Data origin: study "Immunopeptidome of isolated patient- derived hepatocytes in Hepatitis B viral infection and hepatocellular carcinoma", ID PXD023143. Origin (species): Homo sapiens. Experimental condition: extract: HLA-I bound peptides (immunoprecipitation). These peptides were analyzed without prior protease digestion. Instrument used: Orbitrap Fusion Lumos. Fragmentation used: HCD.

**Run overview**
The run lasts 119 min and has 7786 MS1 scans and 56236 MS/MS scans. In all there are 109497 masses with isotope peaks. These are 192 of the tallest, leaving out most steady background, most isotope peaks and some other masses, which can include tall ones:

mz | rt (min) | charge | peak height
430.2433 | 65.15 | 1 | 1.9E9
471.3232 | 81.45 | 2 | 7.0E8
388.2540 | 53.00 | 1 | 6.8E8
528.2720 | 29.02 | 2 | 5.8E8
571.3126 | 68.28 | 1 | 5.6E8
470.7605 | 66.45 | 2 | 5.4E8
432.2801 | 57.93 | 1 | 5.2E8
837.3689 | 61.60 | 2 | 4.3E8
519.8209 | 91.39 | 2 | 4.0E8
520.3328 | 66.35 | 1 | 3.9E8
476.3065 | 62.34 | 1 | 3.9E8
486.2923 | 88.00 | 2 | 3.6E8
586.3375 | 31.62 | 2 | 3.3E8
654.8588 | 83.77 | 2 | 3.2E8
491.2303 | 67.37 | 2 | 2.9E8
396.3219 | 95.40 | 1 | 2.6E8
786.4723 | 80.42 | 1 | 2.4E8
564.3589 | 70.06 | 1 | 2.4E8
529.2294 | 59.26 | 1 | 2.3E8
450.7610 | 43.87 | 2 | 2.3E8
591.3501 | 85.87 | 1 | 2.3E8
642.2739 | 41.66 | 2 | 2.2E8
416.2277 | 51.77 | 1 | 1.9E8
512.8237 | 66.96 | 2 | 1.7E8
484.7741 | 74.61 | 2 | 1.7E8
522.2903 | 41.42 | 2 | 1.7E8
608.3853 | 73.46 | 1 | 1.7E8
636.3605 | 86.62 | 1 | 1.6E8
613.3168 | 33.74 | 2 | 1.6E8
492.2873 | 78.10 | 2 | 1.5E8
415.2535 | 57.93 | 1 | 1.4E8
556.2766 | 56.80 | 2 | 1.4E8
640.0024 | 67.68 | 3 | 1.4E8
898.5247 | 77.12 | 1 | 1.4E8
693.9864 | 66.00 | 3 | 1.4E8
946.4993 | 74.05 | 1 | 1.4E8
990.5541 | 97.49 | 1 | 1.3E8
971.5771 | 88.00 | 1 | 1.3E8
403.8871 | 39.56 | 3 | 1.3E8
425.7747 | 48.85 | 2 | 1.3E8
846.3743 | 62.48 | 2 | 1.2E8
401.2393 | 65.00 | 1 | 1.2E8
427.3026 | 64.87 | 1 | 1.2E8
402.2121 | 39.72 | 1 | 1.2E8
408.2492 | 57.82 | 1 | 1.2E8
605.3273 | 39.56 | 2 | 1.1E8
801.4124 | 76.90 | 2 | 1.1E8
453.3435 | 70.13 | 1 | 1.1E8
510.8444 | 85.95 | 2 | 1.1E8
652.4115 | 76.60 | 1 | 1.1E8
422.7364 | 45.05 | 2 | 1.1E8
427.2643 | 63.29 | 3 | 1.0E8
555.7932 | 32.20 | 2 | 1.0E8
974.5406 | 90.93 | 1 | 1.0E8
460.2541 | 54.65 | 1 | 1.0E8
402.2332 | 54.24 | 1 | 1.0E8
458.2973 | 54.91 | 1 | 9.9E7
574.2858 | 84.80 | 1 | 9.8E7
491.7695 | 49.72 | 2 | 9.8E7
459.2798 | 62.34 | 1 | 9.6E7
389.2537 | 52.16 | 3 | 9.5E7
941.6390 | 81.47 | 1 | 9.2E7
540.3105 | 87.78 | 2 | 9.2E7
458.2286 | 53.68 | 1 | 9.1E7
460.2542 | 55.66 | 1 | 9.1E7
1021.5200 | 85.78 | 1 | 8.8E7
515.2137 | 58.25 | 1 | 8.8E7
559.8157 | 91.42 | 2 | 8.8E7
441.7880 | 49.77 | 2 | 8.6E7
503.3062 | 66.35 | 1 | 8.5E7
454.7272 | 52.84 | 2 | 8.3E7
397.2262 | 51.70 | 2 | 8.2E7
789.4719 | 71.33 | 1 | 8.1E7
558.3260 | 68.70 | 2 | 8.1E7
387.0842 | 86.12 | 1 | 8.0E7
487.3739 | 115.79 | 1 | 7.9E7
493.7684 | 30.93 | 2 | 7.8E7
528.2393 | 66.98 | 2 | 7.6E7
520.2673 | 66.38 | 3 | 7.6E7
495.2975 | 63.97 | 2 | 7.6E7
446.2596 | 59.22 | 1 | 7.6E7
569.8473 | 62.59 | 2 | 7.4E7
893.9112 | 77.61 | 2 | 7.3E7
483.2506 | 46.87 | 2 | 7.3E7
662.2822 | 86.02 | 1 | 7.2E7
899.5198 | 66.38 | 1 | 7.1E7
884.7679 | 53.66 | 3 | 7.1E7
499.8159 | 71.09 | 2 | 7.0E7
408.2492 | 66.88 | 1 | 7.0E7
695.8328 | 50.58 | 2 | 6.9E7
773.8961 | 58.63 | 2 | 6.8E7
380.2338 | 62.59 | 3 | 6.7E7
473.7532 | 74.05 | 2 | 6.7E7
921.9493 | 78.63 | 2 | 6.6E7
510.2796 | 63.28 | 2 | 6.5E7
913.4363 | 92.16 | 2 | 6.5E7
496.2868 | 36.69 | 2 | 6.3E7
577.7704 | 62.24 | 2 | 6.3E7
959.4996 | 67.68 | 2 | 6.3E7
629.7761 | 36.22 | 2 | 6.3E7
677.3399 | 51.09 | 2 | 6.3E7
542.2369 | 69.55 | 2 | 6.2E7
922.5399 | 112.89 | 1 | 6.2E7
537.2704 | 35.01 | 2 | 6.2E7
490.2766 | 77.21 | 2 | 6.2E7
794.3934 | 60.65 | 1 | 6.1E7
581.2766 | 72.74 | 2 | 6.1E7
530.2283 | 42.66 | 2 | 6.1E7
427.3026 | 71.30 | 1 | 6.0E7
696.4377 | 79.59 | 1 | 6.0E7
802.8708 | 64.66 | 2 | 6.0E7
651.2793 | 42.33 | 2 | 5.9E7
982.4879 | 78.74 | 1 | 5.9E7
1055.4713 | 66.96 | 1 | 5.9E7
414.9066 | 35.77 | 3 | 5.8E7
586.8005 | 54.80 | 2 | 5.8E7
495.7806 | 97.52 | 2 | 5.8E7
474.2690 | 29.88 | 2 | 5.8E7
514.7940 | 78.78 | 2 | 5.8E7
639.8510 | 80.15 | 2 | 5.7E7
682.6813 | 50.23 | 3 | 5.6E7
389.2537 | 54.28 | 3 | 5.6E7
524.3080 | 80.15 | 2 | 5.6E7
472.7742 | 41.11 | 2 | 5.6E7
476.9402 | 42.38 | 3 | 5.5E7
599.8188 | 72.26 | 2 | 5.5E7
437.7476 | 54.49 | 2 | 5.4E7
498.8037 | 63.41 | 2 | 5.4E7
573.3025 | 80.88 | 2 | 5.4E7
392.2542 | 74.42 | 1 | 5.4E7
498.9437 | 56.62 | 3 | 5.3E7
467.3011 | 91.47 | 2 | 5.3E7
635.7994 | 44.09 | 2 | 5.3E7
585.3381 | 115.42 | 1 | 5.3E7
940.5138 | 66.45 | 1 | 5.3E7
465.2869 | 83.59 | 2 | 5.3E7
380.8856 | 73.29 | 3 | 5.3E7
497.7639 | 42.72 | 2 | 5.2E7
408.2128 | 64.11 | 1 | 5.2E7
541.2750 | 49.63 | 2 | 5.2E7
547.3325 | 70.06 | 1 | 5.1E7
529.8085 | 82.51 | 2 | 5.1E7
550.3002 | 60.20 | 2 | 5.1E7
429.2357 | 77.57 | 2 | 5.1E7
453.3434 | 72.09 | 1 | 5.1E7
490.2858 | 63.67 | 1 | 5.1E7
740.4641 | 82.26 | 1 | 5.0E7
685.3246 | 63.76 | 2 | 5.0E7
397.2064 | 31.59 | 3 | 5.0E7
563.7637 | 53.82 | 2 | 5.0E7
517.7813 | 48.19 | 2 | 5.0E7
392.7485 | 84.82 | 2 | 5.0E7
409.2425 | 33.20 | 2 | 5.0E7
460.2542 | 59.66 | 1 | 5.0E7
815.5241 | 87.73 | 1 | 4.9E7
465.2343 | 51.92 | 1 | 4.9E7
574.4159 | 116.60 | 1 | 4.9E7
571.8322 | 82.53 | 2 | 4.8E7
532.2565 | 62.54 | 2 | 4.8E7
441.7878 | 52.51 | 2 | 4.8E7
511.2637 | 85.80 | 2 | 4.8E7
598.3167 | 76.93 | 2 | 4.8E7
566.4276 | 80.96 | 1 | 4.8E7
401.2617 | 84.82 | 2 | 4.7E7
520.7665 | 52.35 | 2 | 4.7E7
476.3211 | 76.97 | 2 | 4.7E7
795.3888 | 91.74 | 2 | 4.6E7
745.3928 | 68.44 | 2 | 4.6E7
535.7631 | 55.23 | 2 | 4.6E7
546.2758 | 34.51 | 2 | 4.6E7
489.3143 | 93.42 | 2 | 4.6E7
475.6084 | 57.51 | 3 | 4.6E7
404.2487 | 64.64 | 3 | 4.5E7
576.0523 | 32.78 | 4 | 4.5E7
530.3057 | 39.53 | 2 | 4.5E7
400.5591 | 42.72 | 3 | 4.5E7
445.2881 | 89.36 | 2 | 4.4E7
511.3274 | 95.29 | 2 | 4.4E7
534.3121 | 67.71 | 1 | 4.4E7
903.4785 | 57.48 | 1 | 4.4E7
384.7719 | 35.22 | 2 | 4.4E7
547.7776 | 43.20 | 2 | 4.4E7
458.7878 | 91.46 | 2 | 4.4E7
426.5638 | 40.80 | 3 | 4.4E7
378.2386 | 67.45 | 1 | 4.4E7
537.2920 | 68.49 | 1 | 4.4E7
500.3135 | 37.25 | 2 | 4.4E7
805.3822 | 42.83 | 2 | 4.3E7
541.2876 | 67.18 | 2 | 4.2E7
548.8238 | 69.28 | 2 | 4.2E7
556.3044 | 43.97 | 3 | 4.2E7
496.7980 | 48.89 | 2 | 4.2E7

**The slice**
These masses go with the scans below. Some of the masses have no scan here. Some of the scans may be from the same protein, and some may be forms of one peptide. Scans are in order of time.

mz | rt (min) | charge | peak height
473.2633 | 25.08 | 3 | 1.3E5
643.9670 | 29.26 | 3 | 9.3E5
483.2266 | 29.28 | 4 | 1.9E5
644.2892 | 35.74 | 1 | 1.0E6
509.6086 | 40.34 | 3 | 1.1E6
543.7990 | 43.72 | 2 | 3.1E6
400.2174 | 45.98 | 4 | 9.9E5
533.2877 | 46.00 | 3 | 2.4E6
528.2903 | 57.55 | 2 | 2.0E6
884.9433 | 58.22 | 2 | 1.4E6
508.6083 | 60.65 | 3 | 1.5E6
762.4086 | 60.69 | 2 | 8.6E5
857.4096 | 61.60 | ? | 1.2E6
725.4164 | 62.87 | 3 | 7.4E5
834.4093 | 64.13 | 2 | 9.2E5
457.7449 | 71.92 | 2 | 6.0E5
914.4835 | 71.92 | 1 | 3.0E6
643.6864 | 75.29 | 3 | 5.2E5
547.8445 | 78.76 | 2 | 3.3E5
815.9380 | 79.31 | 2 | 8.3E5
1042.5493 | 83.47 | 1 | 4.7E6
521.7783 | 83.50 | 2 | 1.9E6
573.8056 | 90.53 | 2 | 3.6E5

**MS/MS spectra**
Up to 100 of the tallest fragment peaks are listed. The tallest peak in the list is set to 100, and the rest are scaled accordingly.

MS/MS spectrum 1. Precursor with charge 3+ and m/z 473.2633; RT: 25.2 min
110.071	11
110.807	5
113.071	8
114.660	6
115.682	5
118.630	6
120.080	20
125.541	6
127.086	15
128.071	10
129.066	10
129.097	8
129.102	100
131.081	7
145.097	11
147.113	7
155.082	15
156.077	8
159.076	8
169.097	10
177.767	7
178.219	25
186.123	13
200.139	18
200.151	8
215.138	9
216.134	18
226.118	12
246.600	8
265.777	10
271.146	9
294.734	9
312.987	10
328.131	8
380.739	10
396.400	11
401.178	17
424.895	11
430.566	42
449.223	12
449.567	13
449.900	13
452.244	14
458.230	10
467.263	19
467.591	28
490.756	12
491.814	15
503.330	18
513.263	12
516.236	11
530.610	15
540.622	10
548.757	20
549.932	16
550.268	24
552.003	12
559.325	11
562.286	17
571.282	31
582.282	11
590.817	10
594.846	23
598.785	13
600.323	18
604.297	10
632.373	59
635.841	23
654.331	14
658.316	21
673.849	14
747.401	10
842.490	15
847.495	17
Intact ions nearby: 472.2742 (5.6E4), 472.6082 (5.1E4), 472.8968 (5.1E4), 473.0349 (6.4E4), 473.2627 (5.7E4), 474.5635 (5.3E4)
Peptide: REDAVSKEVTRK (almost certain)
Peak annotations:
147.113,y1
503.330,y4
632.373,y5
380.739,y6^2+
847.495,y7
401.178,b3
571.282,b5
658.316,b6
458.230,b8^2+
129.102,y1-H2O
449.223,b8-H2O^2+
467.263,p-H2O^3+
467.591,p-NH3^3+

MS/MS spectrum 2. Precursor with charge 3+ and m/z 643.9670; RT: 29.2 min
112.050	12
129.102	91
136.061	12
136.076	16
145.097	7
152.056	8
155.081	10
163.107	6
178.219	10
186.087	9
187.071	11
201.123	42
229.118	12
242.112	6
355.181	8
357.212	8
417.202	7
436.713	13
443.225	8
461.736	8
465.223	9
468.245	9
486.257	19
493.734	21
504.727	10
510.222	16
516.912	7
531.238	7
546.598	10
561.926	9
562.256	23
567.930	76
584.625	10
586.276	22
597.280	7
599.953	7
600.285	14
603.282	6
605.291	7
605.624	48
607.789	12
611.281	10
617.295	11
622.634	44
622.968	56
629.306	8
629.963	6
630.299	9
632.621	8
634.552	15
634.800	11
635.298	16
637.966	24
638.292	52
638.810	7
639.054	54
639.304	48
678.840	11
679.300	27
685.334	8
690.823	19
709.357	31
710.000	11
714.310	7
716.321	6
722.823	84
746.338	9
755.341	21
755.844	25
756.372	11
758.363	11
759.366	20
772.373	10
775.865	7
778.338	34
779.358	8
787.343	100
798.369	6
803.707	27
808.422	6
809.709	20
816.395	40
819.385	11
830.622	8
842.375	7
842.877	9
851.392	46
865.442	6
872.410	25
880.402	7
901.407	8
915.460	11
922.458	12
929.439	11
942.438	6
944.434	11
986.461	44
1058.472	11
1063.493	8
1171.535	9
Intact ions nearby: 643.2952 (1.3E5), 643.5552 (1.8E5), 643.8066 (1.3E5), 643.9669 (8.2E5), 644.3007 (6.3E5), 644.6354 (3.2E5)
Peptide: DLKESGEGQGGYAKEM[Oxidation]SK (almost certain)
Peak annotations:
510.222,y4
709.357,y6
355.181,y6^2+
872.410,y7
436.713,y7^2+
929.439,y8
465.223,y8^2+
986.461,y9
493.734,y9^2+
1171.535,y11
586.276,y11^2+
679.300,y13^2+
722.823,y14^2+
787.343,y15^2+
851.392,y16^2+
567.930,y16^3+
605.624,y17^3+
229.118,b2
357.212,b3
486.257,b4
630.299,b6
944.434,b9
1058.472,b11
611.281,b12^2+
129.102,y1-H2O
808.422,y7-CH4SO
865.442,y8-CH4SO
922.458,y9-CH4SO
461.736,y9-CH4SO^2+
690.823,y14-CH4SO^2+
714.310,y14-NH3^2+
755.341,y15-CH4SO^2+
778.338,y15-H2O^2+
842.375,y16-H2O^2+
842.877,y16-NH3^2+
468.245,b4-H2O
798.369,b8-H2O
201.123,a2
622.634,p-CH4SO^3+
637.966,p-H2O^3+
638.292,p-NH3^3+
186.087,GQ internal
187.071,GE internal
136.076,imm(Y)
622.968,p-CH4SO^3+ iso1
755.844,y15-CH4SO^2+ iso1

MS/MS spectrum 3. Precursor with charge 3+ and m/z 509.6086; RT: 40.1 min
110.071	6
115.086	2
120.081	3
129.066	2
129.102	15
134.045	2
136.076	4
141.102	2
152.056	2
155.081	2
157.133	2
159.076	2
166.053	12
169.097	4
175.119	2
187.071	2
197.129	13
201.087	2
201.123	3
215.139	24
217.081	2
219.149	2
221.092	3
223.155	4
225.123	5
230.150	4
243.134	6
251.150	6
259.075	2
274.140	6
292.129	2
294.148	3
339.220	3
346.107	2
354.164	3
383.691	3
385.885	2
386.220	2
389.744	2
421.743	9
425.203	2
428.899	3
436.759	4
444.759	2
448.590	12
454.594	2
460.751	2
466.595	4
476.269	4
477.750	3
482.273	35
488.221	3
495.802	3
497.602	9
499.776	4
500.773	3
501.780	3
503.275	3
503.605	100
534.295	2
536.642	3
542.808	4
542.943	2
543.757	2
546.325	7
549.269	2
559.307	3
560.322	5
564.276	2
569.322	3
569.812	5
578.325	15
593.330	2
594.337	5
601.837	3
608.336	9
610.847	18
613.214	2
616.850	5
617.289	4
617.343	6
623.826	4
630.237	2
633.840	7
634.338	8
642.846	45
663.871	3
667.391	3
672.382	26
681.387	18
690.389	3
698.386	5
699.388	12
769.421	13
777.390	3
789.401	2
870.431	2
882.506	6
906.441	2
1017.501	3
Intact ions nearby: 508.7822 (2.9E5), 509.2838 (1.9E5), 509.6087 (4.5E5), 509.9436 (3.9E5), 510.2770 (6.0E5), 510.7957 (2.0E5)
Peptide: ELEALERRVHKM[Oxidation] (almost certain)
Peak annotations:
166.053,y1
294.148,y2
421.743,y6^2+
542.808,y8^2+
578.325,y9^2+
385.885,y9^3+
642.846,y10^2+
428.899,y10^3+
699.388,y11^2+
466.595,y11^3+
243.134,b2
617.343,b10^2+
681.387,b11^2+
230.150,y2-CH4SO
389.744,y6-CH4SO^2+
477.750,y7-NH3^2+
534.295,y8-NH3^2+
546.325,y9-CH4SO^2+
569.322,y9-H2O^2+
569.812,y9-NH3^2+
610.847,y10-CH4SO^2+
633.840,y10-H2O^2+
634.338,y10-NH3^2+
667.391,y11-CH4SO^2+
690.389,y11-H2O^2+
225.123,b2-H2O
354.164,b3-H2O
425.203,b4-H2O
608.336,b10-H2O^2+
672.382,b11-H2O^2+
215.139,a2
503.605,p-H2O^3+
201.087,EA internal
110.071,imm(H)
386.220,y9^3+ iso1

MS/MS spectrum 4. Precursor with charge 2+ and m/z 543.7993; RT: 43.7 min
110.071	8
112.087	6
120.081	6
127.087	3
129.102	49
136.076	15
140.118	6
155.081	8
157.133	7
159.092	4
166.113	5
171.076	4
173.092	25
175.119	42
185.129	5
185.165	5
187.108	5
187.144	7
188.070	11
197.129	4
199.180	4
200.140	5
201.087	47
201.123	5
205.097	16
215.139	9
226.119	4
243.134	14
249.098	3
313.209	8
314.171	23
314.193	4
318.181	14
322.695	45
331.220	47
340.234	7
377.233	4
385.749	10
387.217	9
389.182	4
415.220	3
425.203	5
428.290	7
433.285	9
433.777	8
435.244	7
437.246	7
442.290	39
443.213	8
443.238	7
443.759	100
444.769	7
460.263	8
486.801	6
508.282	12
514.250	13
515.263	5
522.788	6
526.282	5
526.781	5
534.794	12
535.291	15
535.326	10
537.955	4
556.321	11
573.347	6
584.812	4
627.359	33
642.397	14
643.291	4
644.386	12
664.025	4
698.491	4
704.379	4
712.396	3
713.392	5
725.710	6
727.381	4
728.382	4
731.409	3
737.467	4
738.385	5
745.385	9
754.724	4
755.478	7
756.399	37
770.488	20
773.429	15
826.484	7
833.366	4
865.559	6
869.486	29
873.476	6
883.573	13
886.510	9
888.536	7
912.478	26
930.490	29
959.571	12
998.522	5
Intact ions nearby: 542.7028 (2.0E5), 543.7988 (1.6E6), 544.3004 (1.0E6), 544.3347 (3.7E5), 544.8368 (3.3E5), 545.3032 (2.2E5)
Peptide: AELEALERR (almost certain)
Peak annotations:
175.119,y1
331.220,y2
460.263,y3
573.347,y4
644.386,y5
322.695,y5^2+
773.429,y6
387.217,y6^2+
886.510,y7
443.759,y7^2+
508.282,y8^2+
201.087,b2
314.171,b3
443.213,b4
514.250,b5
912.478,b8
313.209,y2-H2O
314.193,y2-NH3
443.238,y3-NH3
556.321,y4-NH3
627.359,y5-NH3
756.399,y6-NH3
869.486,y7-NH3
435.244,y7-NH3^2+
998.522,y8-NH3
425.203,b4-H2O
173.092,a2
415.220,a4
534.794,p-H2O^2+
535.291,p-NH3^2+
157.133,AL-CO internal
185.129,AL internal
215.139,EL-CO internal
243.134,EL internal
112.087,imm(R-NH3)
Probably co-isolated: KAKTNVKLW [z=2] - b2 200.140, y1 205.097, y2 318.181, b6 642.397, b7 770.488, b8 883.573, y7 888.536, y8 959.571

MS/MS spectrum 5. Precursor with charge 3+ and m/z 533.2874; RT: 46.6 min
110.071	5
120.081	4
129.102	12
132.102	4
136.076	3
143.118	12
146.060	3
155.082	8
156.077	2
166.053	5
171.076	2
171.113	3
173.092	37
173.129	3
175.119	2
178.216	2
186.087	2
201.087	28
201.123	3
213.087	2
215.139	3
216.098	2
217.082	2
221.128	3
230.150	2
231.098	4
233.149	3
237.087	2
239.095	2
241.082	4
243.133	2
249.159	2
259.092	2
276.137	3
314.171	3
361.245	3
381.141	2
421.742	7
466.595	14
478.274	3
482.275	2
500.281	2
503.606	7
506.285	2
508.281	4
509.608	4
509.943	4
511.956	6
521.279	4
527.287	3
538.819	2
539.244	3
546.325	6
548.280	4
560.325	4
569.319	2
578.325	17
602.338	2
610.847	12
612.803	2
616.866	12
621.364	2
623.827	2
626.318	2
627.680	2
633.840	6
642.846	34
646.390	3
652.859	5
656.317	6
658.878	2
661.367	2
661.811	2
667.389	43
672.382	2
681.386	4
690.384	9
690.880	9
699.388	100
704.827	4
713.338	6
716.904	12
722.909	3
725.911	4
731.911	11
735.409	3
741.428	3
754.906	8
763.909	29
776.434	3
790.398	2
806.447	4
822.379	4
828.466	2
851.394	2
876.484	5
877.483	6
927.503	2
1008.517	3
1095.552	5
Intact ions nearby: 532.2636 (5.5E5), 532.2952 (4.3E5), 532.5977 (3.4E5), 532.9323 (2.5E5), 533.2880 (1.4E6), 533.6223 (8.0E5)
Relative to scan 3, this peptide measures about 71.04 Da heavier. Recurring here: scan 3's y1, y6^2+, y9^2+, y10^2+, y11^2+ and y11^3+. Moved by the same mass, divided by the ion's charge: that scan's b2 to 314.171 (b3 here), b10^2+ to 652.859 (b11^2+ here), b11^2+ to 716.904 (b12^2+ here).
Peptide: AELEALERRVHKM[Oxidation] (almost certain)
Peak annotations:
166.053,y1
421.742,y6^2+
578.325,y9^2+
642.846,y10^2+
699.388,y11^2+
466.595,y11^3+
763.909,y12^2+
509.608,y12^3+
201.087,b2
314.171,b3
652.859,b11^2+
716.904,b12^2+
230.150,y2-CH4SO
276.137,y2-H2O
546.325,y9-CH4SO^2+
569.319,y9-H2O^2+
610.847,y10-CH4SO^2+
633.840,y10-H2O^2+
667.389,y11-CH4SO^2+
690.384,y11-H2O^2+
690.880,y11-NH3^2+
731.911,y12-CH4SO^2+
754.906,y12-H2O^2+
173.092,a2
511.956,p-CH4SO^3+
527.287,p-H2O^3+
215.139,EL-CO internal
243.133,EL internal
110.071,imm(H)
509.943,y12^3+ iso1

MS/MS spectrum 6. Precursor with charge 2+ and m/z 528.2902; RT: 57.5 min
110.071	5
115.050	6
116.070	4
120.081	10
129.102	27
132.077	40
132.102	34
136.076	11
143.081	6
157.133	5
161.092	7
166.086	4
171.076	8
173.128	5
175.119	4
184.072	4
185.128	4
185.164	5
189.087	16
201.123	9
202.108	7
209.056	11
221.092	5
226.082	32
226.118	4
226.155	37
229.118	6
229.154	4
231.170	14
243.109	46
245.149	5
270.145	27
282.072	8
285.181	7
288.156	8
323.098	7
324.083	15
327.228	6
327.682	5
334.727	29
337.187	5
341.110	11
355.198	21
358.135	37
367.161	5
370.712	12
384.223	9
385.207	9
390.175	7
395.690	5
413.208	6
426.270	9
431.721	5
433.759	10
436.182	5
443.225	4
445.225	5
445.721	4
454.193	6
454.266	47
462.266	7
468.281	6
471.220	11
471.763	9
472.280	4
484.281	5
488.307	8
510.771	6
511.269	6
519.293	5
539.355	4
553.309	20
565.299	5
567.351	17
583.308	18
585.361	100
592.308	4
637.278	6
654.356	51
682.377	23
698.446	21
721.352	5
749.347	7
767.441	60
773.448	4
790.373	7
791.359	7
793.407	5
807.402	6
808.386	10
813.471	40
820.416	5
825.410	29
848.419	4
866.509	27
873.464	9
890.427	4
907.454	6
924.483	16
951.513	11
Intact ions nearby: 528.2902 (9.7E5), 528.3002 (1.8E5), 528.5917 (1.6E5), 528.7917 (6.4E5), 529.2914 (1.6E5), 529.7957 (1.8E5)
Peptide: NQDLPKEVL (almost certain)
Peak annotations:
132.102,y1
231.170,y2
488.307,y4
585.361,y5
698.446,y6
813.471,y7
243.109,b2
358.135,b3
471.220,b4
825.410,b7
413.208,b7^2+
924.483,b8
567.351,y5-H2O
462.266,y8-H2O^2+
226.082,b2-NH3
341.110,b3-NH3
454.193,b4-NH3
807.402,b7-H2O
808.386,b7-NH3
907.454,b8-NH3
443.225,a4
337.187,PKE-H2O internal
355.198,PKE internal
454.266,DLPK internal
468.281,LPKE internal

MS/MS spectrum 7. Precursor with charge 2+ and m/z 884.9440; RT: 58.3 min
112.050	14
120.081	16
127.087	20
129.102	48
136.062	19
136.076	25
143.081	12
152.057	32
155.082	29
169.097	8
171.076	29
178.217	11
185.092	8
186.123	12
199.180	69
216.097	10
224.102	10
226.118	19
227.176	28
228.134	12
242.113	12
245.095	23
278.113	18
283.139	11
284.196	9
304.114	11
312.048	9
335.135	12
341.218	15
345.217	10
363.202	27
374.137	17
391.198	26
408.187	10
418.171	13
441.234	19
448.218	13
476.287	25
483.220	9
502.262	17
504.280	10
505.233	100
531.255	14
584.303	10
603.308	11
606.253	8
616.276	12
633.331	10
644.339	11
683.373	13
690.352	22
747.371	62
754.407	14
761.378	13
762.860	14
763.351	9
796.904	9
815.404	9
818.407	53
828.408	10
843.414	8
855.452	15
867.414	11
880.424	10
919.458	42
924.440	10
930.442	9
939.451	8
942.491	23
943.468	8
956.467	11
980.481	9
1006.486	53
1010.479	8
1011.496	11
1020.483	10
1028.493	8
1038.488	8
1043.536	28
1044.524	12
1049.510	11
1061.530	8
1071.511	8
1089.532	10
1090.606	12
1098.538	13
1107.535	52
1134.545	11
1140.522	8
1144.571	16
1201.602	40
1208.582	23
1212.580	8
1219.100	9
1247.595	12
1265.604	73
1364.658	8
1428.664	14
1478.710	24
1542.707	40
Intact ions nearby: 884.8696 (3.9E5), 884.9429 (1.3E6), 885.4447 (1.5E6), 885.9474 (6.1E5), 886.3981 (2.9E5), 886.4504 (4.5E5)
Peptide: ILGGYGTTSTAGGKPM[Oxidation]EI (almost certain)
Peak annotations:
505.233,y4
633.331,y5
690.352,y6
747.371,y7
818.407,y8
919.458,y9
1006.486,y10
1107.535,y11
1208.582,y12
1265.604,y13
1428.664,y14
1542.707,y16
828.408,y17^2+
227.176,b2
284.196,b3
341.218,b4
504.280,b5
441.234,y4-CH4SO
683.373,y7-CH4SO
754.407,y8-CH4SO
855.452,y9-CH4SO
942.491,y10-CH4SO
1043.536,y11-CH4SO
1089.532,y11-H2O
1201.602,y13-CH4SO
1247.595,y13-H2O
1478.710,y16-CH4SO
762.860,y16-H2O^2+
763.351,y16-NH3^2+
644.339,b7-H2O
1061.530,b12-H2O
199.180,a2
476.287,a5
186.123,GK internal
228.134,LGG internal
245.095,PM[Oxidation] internal
278.113,GGY internal
335.135,GGYG internal
374.137,PM[Oxidation]E internal
391.198,LGGY internal
136.076,imm(Y)

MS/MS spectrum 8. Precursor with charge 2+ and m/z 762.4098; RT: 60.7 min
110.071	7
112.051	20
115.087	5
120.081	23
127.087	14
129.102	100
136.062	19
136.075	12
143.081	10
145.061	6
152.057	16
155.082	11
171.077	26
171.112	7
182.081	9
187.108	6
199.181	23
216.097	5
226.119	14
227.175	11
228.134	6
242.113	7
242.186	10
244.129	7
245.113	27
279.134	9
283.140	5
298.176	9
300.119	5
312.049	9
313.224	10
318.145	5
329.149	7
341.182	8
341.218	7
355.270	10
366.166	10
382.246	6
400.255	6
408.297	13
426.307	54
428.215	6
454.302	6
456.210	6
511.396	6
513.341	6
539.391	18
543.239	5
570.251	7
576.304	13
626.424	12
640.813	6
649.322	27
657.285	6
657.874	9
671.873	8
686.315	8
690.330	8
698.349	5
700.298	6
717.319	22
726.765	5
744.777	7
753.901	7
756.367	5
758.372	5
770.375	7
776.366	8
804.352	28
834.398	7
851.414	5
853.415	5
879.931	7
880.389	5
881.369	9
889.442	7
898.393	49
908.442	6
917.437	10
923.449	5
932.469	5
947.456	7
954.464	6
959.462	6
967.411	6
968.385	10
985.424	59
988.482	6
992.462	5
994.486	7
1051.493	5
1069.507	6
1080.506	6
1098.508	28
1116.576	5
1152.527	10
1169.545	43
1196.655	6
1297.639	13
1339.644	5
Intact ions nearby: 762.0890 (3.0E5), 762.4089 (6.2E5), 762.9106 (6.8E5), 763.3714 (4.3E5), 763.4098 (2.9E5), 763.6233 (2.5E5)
Peptide: LLKAISPDKDNFY (almost certain)
Peak annotations:
182.081,y1
329.149,y2
686.315,y5
898.393,y7
985.424,y8
1098.508,y9
1169.545,y10
1297.639,y11
649.322,y11^2+
227.175,b2
355.270,b3
426.307,b4
539.391,b5
626.424,b6
671.873,b12^2+
880.389,y7-H2O
881.369,y7-NH3
967.411,y8-H2O
1080.506,y9-H2O
1152.527,y10-NH3
640.813,y11-NH3^2+
408.297,b4-H2O
199.181,a2
511.396,a5
753.901,p-NH3^2+
242.186,LK internal
244.129,DK internal
298.176,ISP internal
300.119,SPD internal
313.224,LKA internal
341.182,PDK internal
400.255,KAIS internal
428.215,SPDK internal
456.210,PDKD internal
570.251,PDKDN internal
717.319,PDKDNF internal
120.081,imm(F)
136.075,imm(Y)

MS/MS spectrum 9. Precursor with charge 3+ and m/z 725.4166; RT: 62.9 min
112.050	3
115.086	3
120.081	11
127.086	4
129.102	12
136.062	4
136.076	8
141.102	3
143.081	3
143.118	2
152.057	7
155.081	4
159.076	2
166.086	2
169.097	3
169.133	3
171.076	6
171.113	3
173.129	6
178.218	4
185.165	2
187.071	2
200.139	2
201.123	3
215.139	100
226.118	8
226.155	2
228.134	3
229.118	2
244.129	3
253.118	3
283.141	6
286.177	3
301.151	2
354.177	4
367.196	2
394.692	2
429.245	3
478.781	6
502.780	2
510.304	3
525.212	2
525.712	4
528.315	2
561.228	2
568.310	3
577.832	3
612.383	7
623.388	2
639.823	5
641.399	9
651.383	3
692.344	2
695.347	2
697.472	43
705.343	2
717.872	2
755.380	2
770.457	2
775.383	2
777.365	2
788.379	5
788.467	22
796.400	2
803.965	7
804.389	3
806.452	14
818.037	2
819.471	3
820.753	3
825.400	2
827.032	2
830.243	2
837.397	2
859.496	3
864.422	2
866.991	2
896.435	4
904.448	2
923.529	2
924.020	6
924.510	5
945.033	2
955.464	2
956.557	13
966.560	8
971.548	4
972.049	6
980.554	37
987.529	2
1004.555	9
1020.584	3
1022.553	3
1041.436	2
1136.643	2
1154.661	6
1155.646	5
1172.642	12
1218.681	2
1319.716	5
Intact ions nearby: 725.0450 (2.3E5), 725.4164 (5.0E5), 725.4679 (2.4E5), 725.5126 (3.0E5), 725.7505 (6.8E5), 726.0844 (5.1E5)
Peptide: KDGKVIFPAPTPKNIPQGAPV (almost certain)
Peak annotations:
215.139,y2
286.177,y3
568.310,y6
923.529,y9
1020.584,y10
1218.681,y12
244.129,b2
301.151,b3
429.245,b4
528.315,b5
641.399,b6
788.467,b7
956.557,b9
478.781,b9^2+
1154.661,b11
577.832,b11^2+
803.965,b15^2+
945.033,b18^2+
980.554,b19^2+
226.118,b2-H2O
283.141,b3-H2O
510.304,b5-H2O
623.388,b6-H2O
770.457,b7-H2O
1136.643,b11-H2O
971.548,b19-H2O^2+
972.049,b19-NH3^2+
141.102,PA-CO internal
169.097,PA internal
200.139,NI-CO internal
226.155,PK internal
228.134,NI internal
354.177,PQGA internal
367.196,PAPT internal
651.383,PTPKNI internal
120.081,imm(F)

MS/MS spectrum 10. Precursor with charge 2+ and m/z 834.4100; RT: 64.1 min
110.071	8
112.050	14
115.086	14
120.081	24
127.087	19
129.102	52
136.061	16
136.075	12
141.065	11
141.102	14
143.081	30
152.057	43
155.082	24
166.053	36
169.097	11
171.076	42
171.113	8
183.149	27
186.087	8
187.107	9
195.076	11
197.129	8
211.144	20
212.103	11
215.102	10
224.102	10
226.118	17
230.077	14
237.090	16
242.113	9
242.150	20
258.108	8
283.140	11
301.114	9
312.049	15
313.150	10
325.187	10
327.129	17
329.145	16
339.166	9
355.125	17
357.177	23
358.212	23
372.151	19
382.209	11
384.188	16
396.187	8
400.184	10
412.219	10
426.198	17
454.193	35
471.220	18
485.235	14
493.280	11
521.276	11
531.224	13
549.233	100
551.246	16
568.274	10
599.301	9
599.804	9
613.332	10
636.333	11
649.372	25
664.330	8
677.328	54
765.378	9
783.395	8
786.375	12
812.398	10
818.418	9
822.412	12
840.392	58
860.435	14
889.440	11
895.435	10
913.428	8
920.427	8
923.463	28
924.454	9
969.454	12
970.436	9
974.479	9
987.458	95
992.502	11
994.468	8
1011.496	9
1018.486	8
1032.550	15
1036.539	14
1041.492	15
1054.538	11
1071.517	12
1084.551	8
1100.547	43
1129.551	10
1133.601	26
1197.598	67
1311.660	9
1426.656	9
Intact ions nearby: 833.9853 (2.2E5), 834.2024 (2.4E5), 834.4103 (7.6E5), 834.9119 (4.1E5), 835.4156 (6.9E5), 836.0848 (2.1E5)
Peptide: AAVDNPIFYKPNTAM[Oxidation] (almost certain)
Peak annotations:
166.053,y1
237.090,y2
549.233,y5
677.328,y6
840.392,y7
987.458,y8
1100.547,y9
1197.598,y10
599.301,y10^2+
1426.656,y12
143.081,b2
242.150,b3
357.177,b4
471.220,b5
568.274,b6
485.235,y5-CH4SO
531.224,y5-H2O
613.332,y6-CH4SO
923.463,y8-CH4SO
969.454,y8-H2O
970.436,y8-NH3
1036.539,y9-CH4SO
1133.601,y10-CH4SO
339.166,b4-H2O
454.193,b5-NH3
551.246,b6-NH3
664.330,b7-NH3
115.086,a2
171.113,AV internal
183.149,PI-CO internal
187.107,VD-CO internal
211.144,PI internal
212.103,NP internal
215.102,VD internal
230.077,DN internal
313.150,PNT internal
325.187,NPI internal
327.129,DNP internal
329.145,VDN internal
358.212,PIF internal
384.188,PNTA internal
400.184,AVDN internal
426.198,VDNP internal
521.276,PIFY internal
649.372,PIFYK internal
120.081,imm(F)
136.075,imm(Y)
599.804,y10^2+ iso1

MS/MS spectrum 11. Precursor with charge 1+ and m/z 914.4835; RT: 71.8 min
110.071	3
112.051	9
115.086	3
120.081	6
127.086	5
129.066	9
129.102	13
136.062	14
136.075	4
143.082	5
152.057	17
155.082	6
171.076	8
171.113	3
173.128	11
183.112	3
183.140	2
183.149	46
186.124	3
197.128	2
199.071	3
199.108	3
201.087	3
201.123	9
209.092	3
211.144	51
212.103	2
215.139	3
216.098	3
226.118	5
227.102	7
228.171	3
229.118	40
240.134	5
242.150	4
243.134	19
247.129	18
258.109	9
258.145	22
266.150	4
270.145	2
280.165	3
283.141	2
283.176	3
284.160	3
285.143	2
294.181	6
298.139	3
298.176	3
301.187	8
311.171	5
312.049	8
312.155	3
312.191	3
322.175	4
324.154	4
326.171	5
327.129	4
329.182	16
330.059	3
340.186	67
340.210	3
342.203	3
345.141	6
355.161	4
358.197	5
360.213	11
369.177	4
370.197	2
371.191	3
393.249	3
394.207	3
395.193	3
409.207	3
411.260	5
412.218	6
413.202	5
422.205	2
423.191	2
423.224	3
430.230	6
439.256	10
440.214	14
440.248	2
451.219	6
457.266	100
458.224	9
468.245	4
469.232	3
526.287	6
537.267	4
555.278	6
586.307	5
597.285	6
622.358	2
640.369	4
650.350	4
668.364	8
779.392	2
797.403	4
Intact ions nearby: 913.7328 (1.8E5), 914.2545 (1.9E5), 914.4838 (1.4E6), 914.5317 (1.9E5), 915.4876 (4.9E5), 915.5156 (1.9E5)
Peptide: SLGAEPLEV (almost certain)
Peak annotations:
247.129,y2
360.213,y3
457.266,y4
586.307,y5
201.123,b2
258.145,b3
329.182,b4
458.224,b5
555.278,b6
668.364,b7
797.403,b8
229.118,y2-H2O
342.203,y3-H2O
439.256,y4-H2O
311.171,b4-H2O
440.214,b5-H2O
537.267,b6-H2O
650.350,b7-H2O
779.392,b8-H2O
173.128,a2
301.187,a4
430.230,a5
640.369,a7
242.150,LGA internal
258.109,GAE internal
298.139,AEP internal
322.175,EPL-H2O internal
340.186,EPL internal
355.161,GAEP internal
371.191,LGAE internal
469.232,EPLE internal

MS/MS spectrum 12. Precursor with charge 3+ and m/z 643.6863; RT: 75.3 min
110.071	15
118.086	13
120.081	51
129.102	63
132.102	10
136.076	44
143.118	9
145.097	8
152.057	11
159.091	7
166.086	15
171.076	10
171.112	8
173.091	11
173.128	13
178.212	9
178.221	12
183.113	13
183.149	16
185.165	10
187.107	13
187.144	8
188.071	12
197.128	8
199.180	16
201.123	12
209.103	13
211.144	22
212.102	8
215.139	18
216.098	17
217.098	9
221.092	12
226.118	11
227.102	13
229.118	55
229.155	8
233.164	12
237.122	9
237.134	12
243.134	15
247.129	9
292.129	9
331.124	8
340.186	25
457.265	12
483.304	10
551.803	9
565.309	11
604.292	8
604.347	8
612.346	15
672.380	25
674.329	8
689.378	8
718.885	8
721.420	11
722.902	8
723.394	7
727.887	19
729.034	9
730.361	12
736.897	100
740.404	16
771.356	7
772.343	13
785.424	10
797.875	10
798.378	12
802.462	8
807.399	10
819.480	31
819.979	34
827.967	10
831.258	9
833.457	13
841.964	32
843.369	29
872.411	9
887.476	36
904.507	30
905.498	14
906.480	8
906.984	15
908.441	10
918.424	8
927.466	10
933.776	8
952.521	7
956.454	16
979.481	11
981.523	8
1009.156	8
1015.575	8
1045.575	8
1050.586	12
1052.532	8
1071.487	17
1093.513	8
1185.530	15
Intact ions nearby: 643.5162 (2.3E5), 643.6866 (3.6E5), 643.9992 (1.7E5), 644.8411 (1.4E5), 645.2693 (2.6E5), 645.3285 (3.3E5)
Peptide: RAAALEQFKSLGAEPLEV (almost certain)
Peak annotations:
118.086,y1
247.129,y2
457.265,y4
483.304,b5
612.346,b6
740.404,b7
887.476,b8
1015.575,b9
551.803,b10^2+
672.380,b13^2+
736.897,b14^2+
785.424,b15^2+
841.964,b16^2+
906.480,b17^2+
229.118,y2-H2O
727.887,b14-H2O^2+
833.457,b16-NH3^2+
340.186,EPL internal
120.081,imm(F)
906.984,b17^2+ iso1

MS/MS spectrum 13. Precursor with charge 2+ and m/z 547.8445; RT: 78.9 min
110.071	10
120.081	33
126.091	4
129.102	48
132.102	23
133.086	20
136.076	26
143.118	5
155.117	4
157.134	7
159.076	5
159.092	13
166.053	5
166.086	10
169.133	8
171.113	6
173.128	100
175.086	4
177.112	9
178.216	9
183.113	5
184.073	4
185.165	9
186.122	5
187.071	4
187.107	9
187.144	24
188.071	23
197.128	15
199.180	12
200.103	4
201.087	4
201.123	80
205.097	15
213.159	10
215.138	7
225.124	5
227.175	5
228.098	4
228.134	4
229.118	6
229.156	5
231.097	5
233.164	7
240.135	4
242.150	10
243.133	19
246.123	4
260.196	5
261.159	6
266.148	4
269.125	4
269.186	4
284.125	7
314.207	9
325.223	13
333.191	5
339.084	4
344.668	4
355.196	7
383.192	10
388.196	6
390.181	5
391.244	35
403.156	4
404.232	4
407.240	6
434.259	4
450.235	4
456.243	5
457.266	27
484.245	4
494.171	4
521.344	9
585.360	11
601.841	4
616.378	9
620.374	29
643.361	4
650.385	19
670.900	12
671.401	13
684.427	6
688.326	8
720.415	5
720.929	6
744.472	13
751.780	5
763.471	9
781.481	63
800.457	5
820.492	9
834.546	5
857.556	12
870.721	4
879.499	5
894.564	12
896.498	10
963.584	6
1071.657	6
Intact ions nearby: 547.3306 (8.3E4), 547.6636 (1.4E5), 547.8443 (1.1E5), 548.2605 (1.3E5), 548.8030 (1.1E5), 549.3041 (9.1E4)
Peptide: SLLPVKPVEI (almost certain)
Peak annotations:
132.102,y1
457.266,y4
585.360,y5
684.427,y6
781.481,y7
391.244,y7^2+
894.564,y8
201.123,b2
314.207,b3
834.546,b8
963.584,b9
243.133,y2-H2O
763.471,y7-H2O
183.113,b2-H2O
173.128,a2
325.223,PVK internal
521.344,PVKPV internal
650.385,PVKPVE internal

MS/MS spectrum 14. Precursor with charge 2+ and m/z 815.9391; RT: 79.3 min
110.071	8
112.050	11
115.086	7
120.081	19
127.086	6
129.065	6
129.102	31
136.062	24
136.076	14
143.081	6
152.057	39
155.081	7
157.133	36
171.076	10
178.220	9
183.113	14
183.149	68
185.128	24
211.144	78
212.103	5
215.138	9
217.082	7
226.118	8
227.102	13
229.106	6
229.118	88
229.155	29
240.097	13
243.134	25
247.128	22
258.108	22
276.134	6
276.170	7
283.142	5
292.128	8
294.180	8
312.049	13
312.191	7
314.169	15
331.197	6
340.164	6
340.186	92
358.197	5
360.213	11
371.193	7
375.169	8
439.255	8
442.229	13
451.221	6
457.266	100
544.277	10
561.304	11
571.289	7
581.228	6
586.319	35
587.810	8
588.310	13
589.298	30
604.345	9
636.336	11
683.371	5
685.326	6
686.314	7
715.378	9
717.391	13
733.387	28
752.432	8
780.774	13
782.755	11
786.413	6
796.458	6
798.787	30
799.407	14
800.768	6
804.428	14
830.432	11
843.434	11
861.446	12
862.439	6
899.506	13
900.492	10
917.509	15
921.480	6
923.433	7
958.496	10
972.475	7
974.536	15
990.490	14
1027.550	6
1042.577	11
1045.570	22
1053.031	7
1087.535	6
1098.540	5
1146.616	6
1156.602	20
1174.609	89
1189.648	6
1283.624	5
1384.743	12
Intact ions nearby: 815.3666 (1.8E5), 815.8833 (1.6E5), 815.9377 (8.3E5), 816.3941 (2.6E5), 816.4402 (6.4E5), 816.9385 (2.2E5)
Against scan 12, this peptide measures about 298.17 Da lighter. Shared peaks include that scan's y2 and y4. Shifted by that mass: that scan's b5 to 185.128 (b2 here), b6 to 314.169 (b3 here), b7 to 442.229 (b4 here), b8 to 589.298 (b5 here), b9 to 717.391 (b6 here).
Peptide: ALEQFKSLGAEPLEV (almost certain)
Peak annotations:
247.128,y2
360.213,y3
457.266,y4
1042.577,y10
1189.648,y11
185.128,b2
314.169,b3
442.229,b4
589.298,b5
717.391,b6
804.428,b7
917.509,b8
974.536,b9
1045.570,b10
1174.609,b11
587.810,b11^2+
636.336,b12^2+
1384.743,b13
229.118,y2-H2O
439.255,y4-H2O
571.289,b5-H2O
786.413,b7-H2O
899.506,b8-H2O
1027.550,b10-H2O
1156.602,b11-H2O
157.133,a2
561.304,a5
1146.616,a11
129.065,GA internal
183.149,PL-CO internal
211.144,PL internal
215.138,LE-CO internal
227.102,EP internal
240.097,EQ-H2O internal
243.134,LE internal
258.108,EQ internal
276.134,QF internal
276.170,FK internal
340.186,EPL internal
371.193,LEQ internal
120.081,imm(F)

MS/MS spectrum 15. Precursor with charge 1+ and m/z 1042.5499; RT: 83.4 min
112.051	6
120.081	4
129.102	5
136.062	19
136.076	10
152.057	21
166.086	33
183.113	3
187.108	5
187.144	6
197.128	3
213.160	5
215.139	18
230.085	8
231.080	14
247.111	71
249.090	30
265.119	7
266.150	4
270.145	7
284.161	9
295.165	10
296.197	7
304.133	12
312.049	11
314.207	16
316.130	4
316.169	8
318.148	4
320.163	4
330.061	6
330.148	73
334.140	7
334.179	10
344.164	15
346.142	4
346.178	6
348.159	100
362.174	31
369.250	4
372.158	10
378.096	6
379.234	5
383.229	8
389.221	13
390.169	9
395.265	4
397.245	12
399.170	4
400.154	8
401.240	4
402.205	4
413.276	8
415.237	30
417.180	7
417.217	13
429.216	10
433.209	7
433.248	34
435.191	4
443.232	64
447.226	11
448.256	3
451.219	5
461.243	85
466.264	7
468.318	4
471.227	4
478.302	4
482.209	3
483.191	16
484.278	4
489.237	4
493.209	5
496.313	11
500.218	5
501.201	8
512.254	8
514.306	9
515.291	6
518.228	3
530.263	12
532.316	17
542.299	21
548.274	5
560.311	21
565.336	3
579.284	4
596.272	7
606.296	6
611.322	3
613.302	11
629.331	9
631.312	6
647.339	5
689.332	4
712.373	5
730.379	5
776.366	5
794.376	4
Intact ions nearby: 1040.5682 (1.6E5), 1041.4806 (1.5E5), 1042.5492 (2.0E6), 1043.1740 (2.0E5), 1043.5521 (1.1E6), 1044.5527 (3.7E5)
Peptide: VM[Oxidation]TLVSTYL (almost certain)
Peak annotations:
295.165,y2
247.111,b2
348.159,b3
461.243,b4
560.311,b5
647.339,b6
183.113,b2-CH4SO
284.161,b3-CH4SO
397.245,b4-CH4SO
443.232,b4-H2O
496.313,b5-CH4SO
542.299,b5-H2O
629.331,b6-H2O
730.379,b7-H2O
320.163,a3
433.248,a4
532.316,a5
296.197,TLV-H2O internal
314.207,TLV internal
344.164,M[Oxidation]TL-H2O internal
362.174,M[Oxidation]TL internal
401.240,TLVS internal
451.219,VSTY internal
136.076,imm(Y)

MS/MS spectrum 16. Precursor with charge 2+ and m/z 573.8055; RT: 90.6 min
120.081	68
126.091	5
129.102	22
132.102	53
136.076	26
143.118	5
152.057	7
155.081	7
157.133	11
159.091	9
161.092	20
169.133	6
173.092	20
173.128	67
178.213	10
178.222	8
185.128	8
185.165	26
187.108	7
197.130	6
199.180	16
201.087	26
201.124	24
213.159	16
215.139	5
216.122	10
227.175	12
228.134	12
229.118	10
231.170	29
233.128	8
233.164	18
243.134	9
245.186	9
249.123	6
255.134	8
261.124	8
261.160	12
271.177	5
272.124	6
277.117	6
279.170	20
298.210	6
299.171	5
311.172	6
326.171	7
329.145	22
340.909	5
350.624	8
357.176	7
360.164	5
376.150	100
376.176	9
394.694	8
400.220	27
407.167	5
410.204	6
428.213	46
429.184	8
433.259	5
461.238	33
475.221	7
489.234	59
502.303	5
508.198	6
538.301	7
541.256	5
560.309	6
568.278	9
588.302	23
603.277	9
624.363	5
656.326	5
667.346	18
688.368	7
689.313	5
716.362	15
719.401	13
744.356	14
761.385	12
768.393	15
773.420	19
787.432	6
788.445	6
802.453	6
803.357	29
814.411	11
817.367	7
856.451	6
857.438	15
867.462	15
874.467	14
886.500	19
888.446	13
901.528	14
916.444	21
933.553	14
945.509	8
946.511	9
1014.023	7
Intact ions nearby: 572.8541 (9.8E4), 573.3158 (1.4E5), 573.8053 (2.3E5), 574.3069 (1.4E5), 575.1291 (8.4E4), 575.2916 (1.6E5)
Peptide: AEAGVPYDIVL (almost certain)
Peak annotations:
132.102,y1
231.170,y2
719.401,y6
201.087,b2
272.124,b3
329.145,b4
428.213,b5
803.357,b8
916.444,b9
213.159,y2-H2O
410.204,b5-H2O
173.092,a2
400.220,a5
888.446,a9
228.134,AGV internal
357.176,EAGV internal
376.150,PYD internal
475.221,VPYD internal
489.234,PYDI internal
588.302,PYDIV internal
136.076,imm(Y)

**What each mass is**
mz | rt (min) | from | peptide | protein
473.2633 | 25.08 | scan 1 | REDAVSKEVTRK | SSR3
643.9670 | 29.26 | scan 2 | DLKESGEGQGGYAKEM[Oxidation]SK | NNT
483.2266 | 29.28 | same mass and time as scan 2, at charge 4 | DLKESGEGQGGYAKEM[Oxidation]SK | NNT
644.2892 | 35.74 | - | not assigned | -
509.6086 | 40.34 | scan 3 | ELEALERRVHKM[Oxidation] | PCK2
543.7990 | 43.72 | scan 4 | AELEALERR | PCK2
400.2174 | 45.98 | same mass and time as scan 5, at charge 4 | AELEALERRVHKM[Oxidation] | PCK2
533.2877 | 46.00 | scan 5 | AELEALERRVHKM[Oxidation] | PCK2
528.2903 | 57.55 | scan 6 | NQDLPKEVL | PCK2
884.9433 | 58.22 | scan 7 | ILGGYGTTSTAGGKPM[Oxidation]EI | NNT
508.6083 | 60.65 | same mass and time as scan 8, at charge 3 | LLKAISPDKDNFY | NNT
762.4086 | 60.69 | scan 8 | LLKAISPDKDNFY | NNT
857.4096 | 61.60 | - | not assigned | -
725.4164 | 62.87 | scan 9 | KDGKVIFPAPTPKNIPQGAPV | NNT
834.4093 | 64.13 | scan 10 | AAVDNPIFYKPNTAM[Oxidation] | NNT
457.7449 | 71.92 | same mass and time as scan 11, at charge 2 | SLGAEPLEV | NNT
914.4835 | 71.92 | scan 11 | SLGAEPLEV | NNT
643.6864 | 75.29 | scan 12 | RAAALEQFKSLGAEPLEV | NNT
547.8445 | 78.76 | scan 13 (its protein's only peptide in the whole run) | SLLPVKPVEI | XPC (rests on one peptide)
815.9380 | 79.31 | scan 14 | ALEQFKSLGAEPLEV | NNT
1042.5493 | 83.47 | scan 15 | VM[Oxidation]TLVSTYL | SSR3
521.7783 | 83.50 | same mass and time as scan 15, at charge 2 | VM[Oxidation]TLVSTYL | SSR3
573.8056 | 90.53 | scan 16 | AEAGVPYDIVL | NNT

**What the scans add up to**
- Scans 1 and 15: 2 peptides of Translocon-associated protein subunit gamma (SSR3, Q9UNL2). These scans cover residues 64-72 and 92-103 of its 185 residues.
- Scans 2, 7, 8, 9, 10, 11, 12, 14 and 16: 9 peptides of NAD(P) transhydrogenase, mitochondrial (NNT, Q13423). These scans cover residues 259-294, 395-407, 430-450, 888-905, 978-988 and 1050-1064 of its 1086 residues.
- Scans 3, 4, 5 and 6: 4 peptides of Phosphoenolpyruvate carboxykinase [GTP], mitochondrial (PCK2, Q16822). These scans cover residues 619-640 of its 640 residues.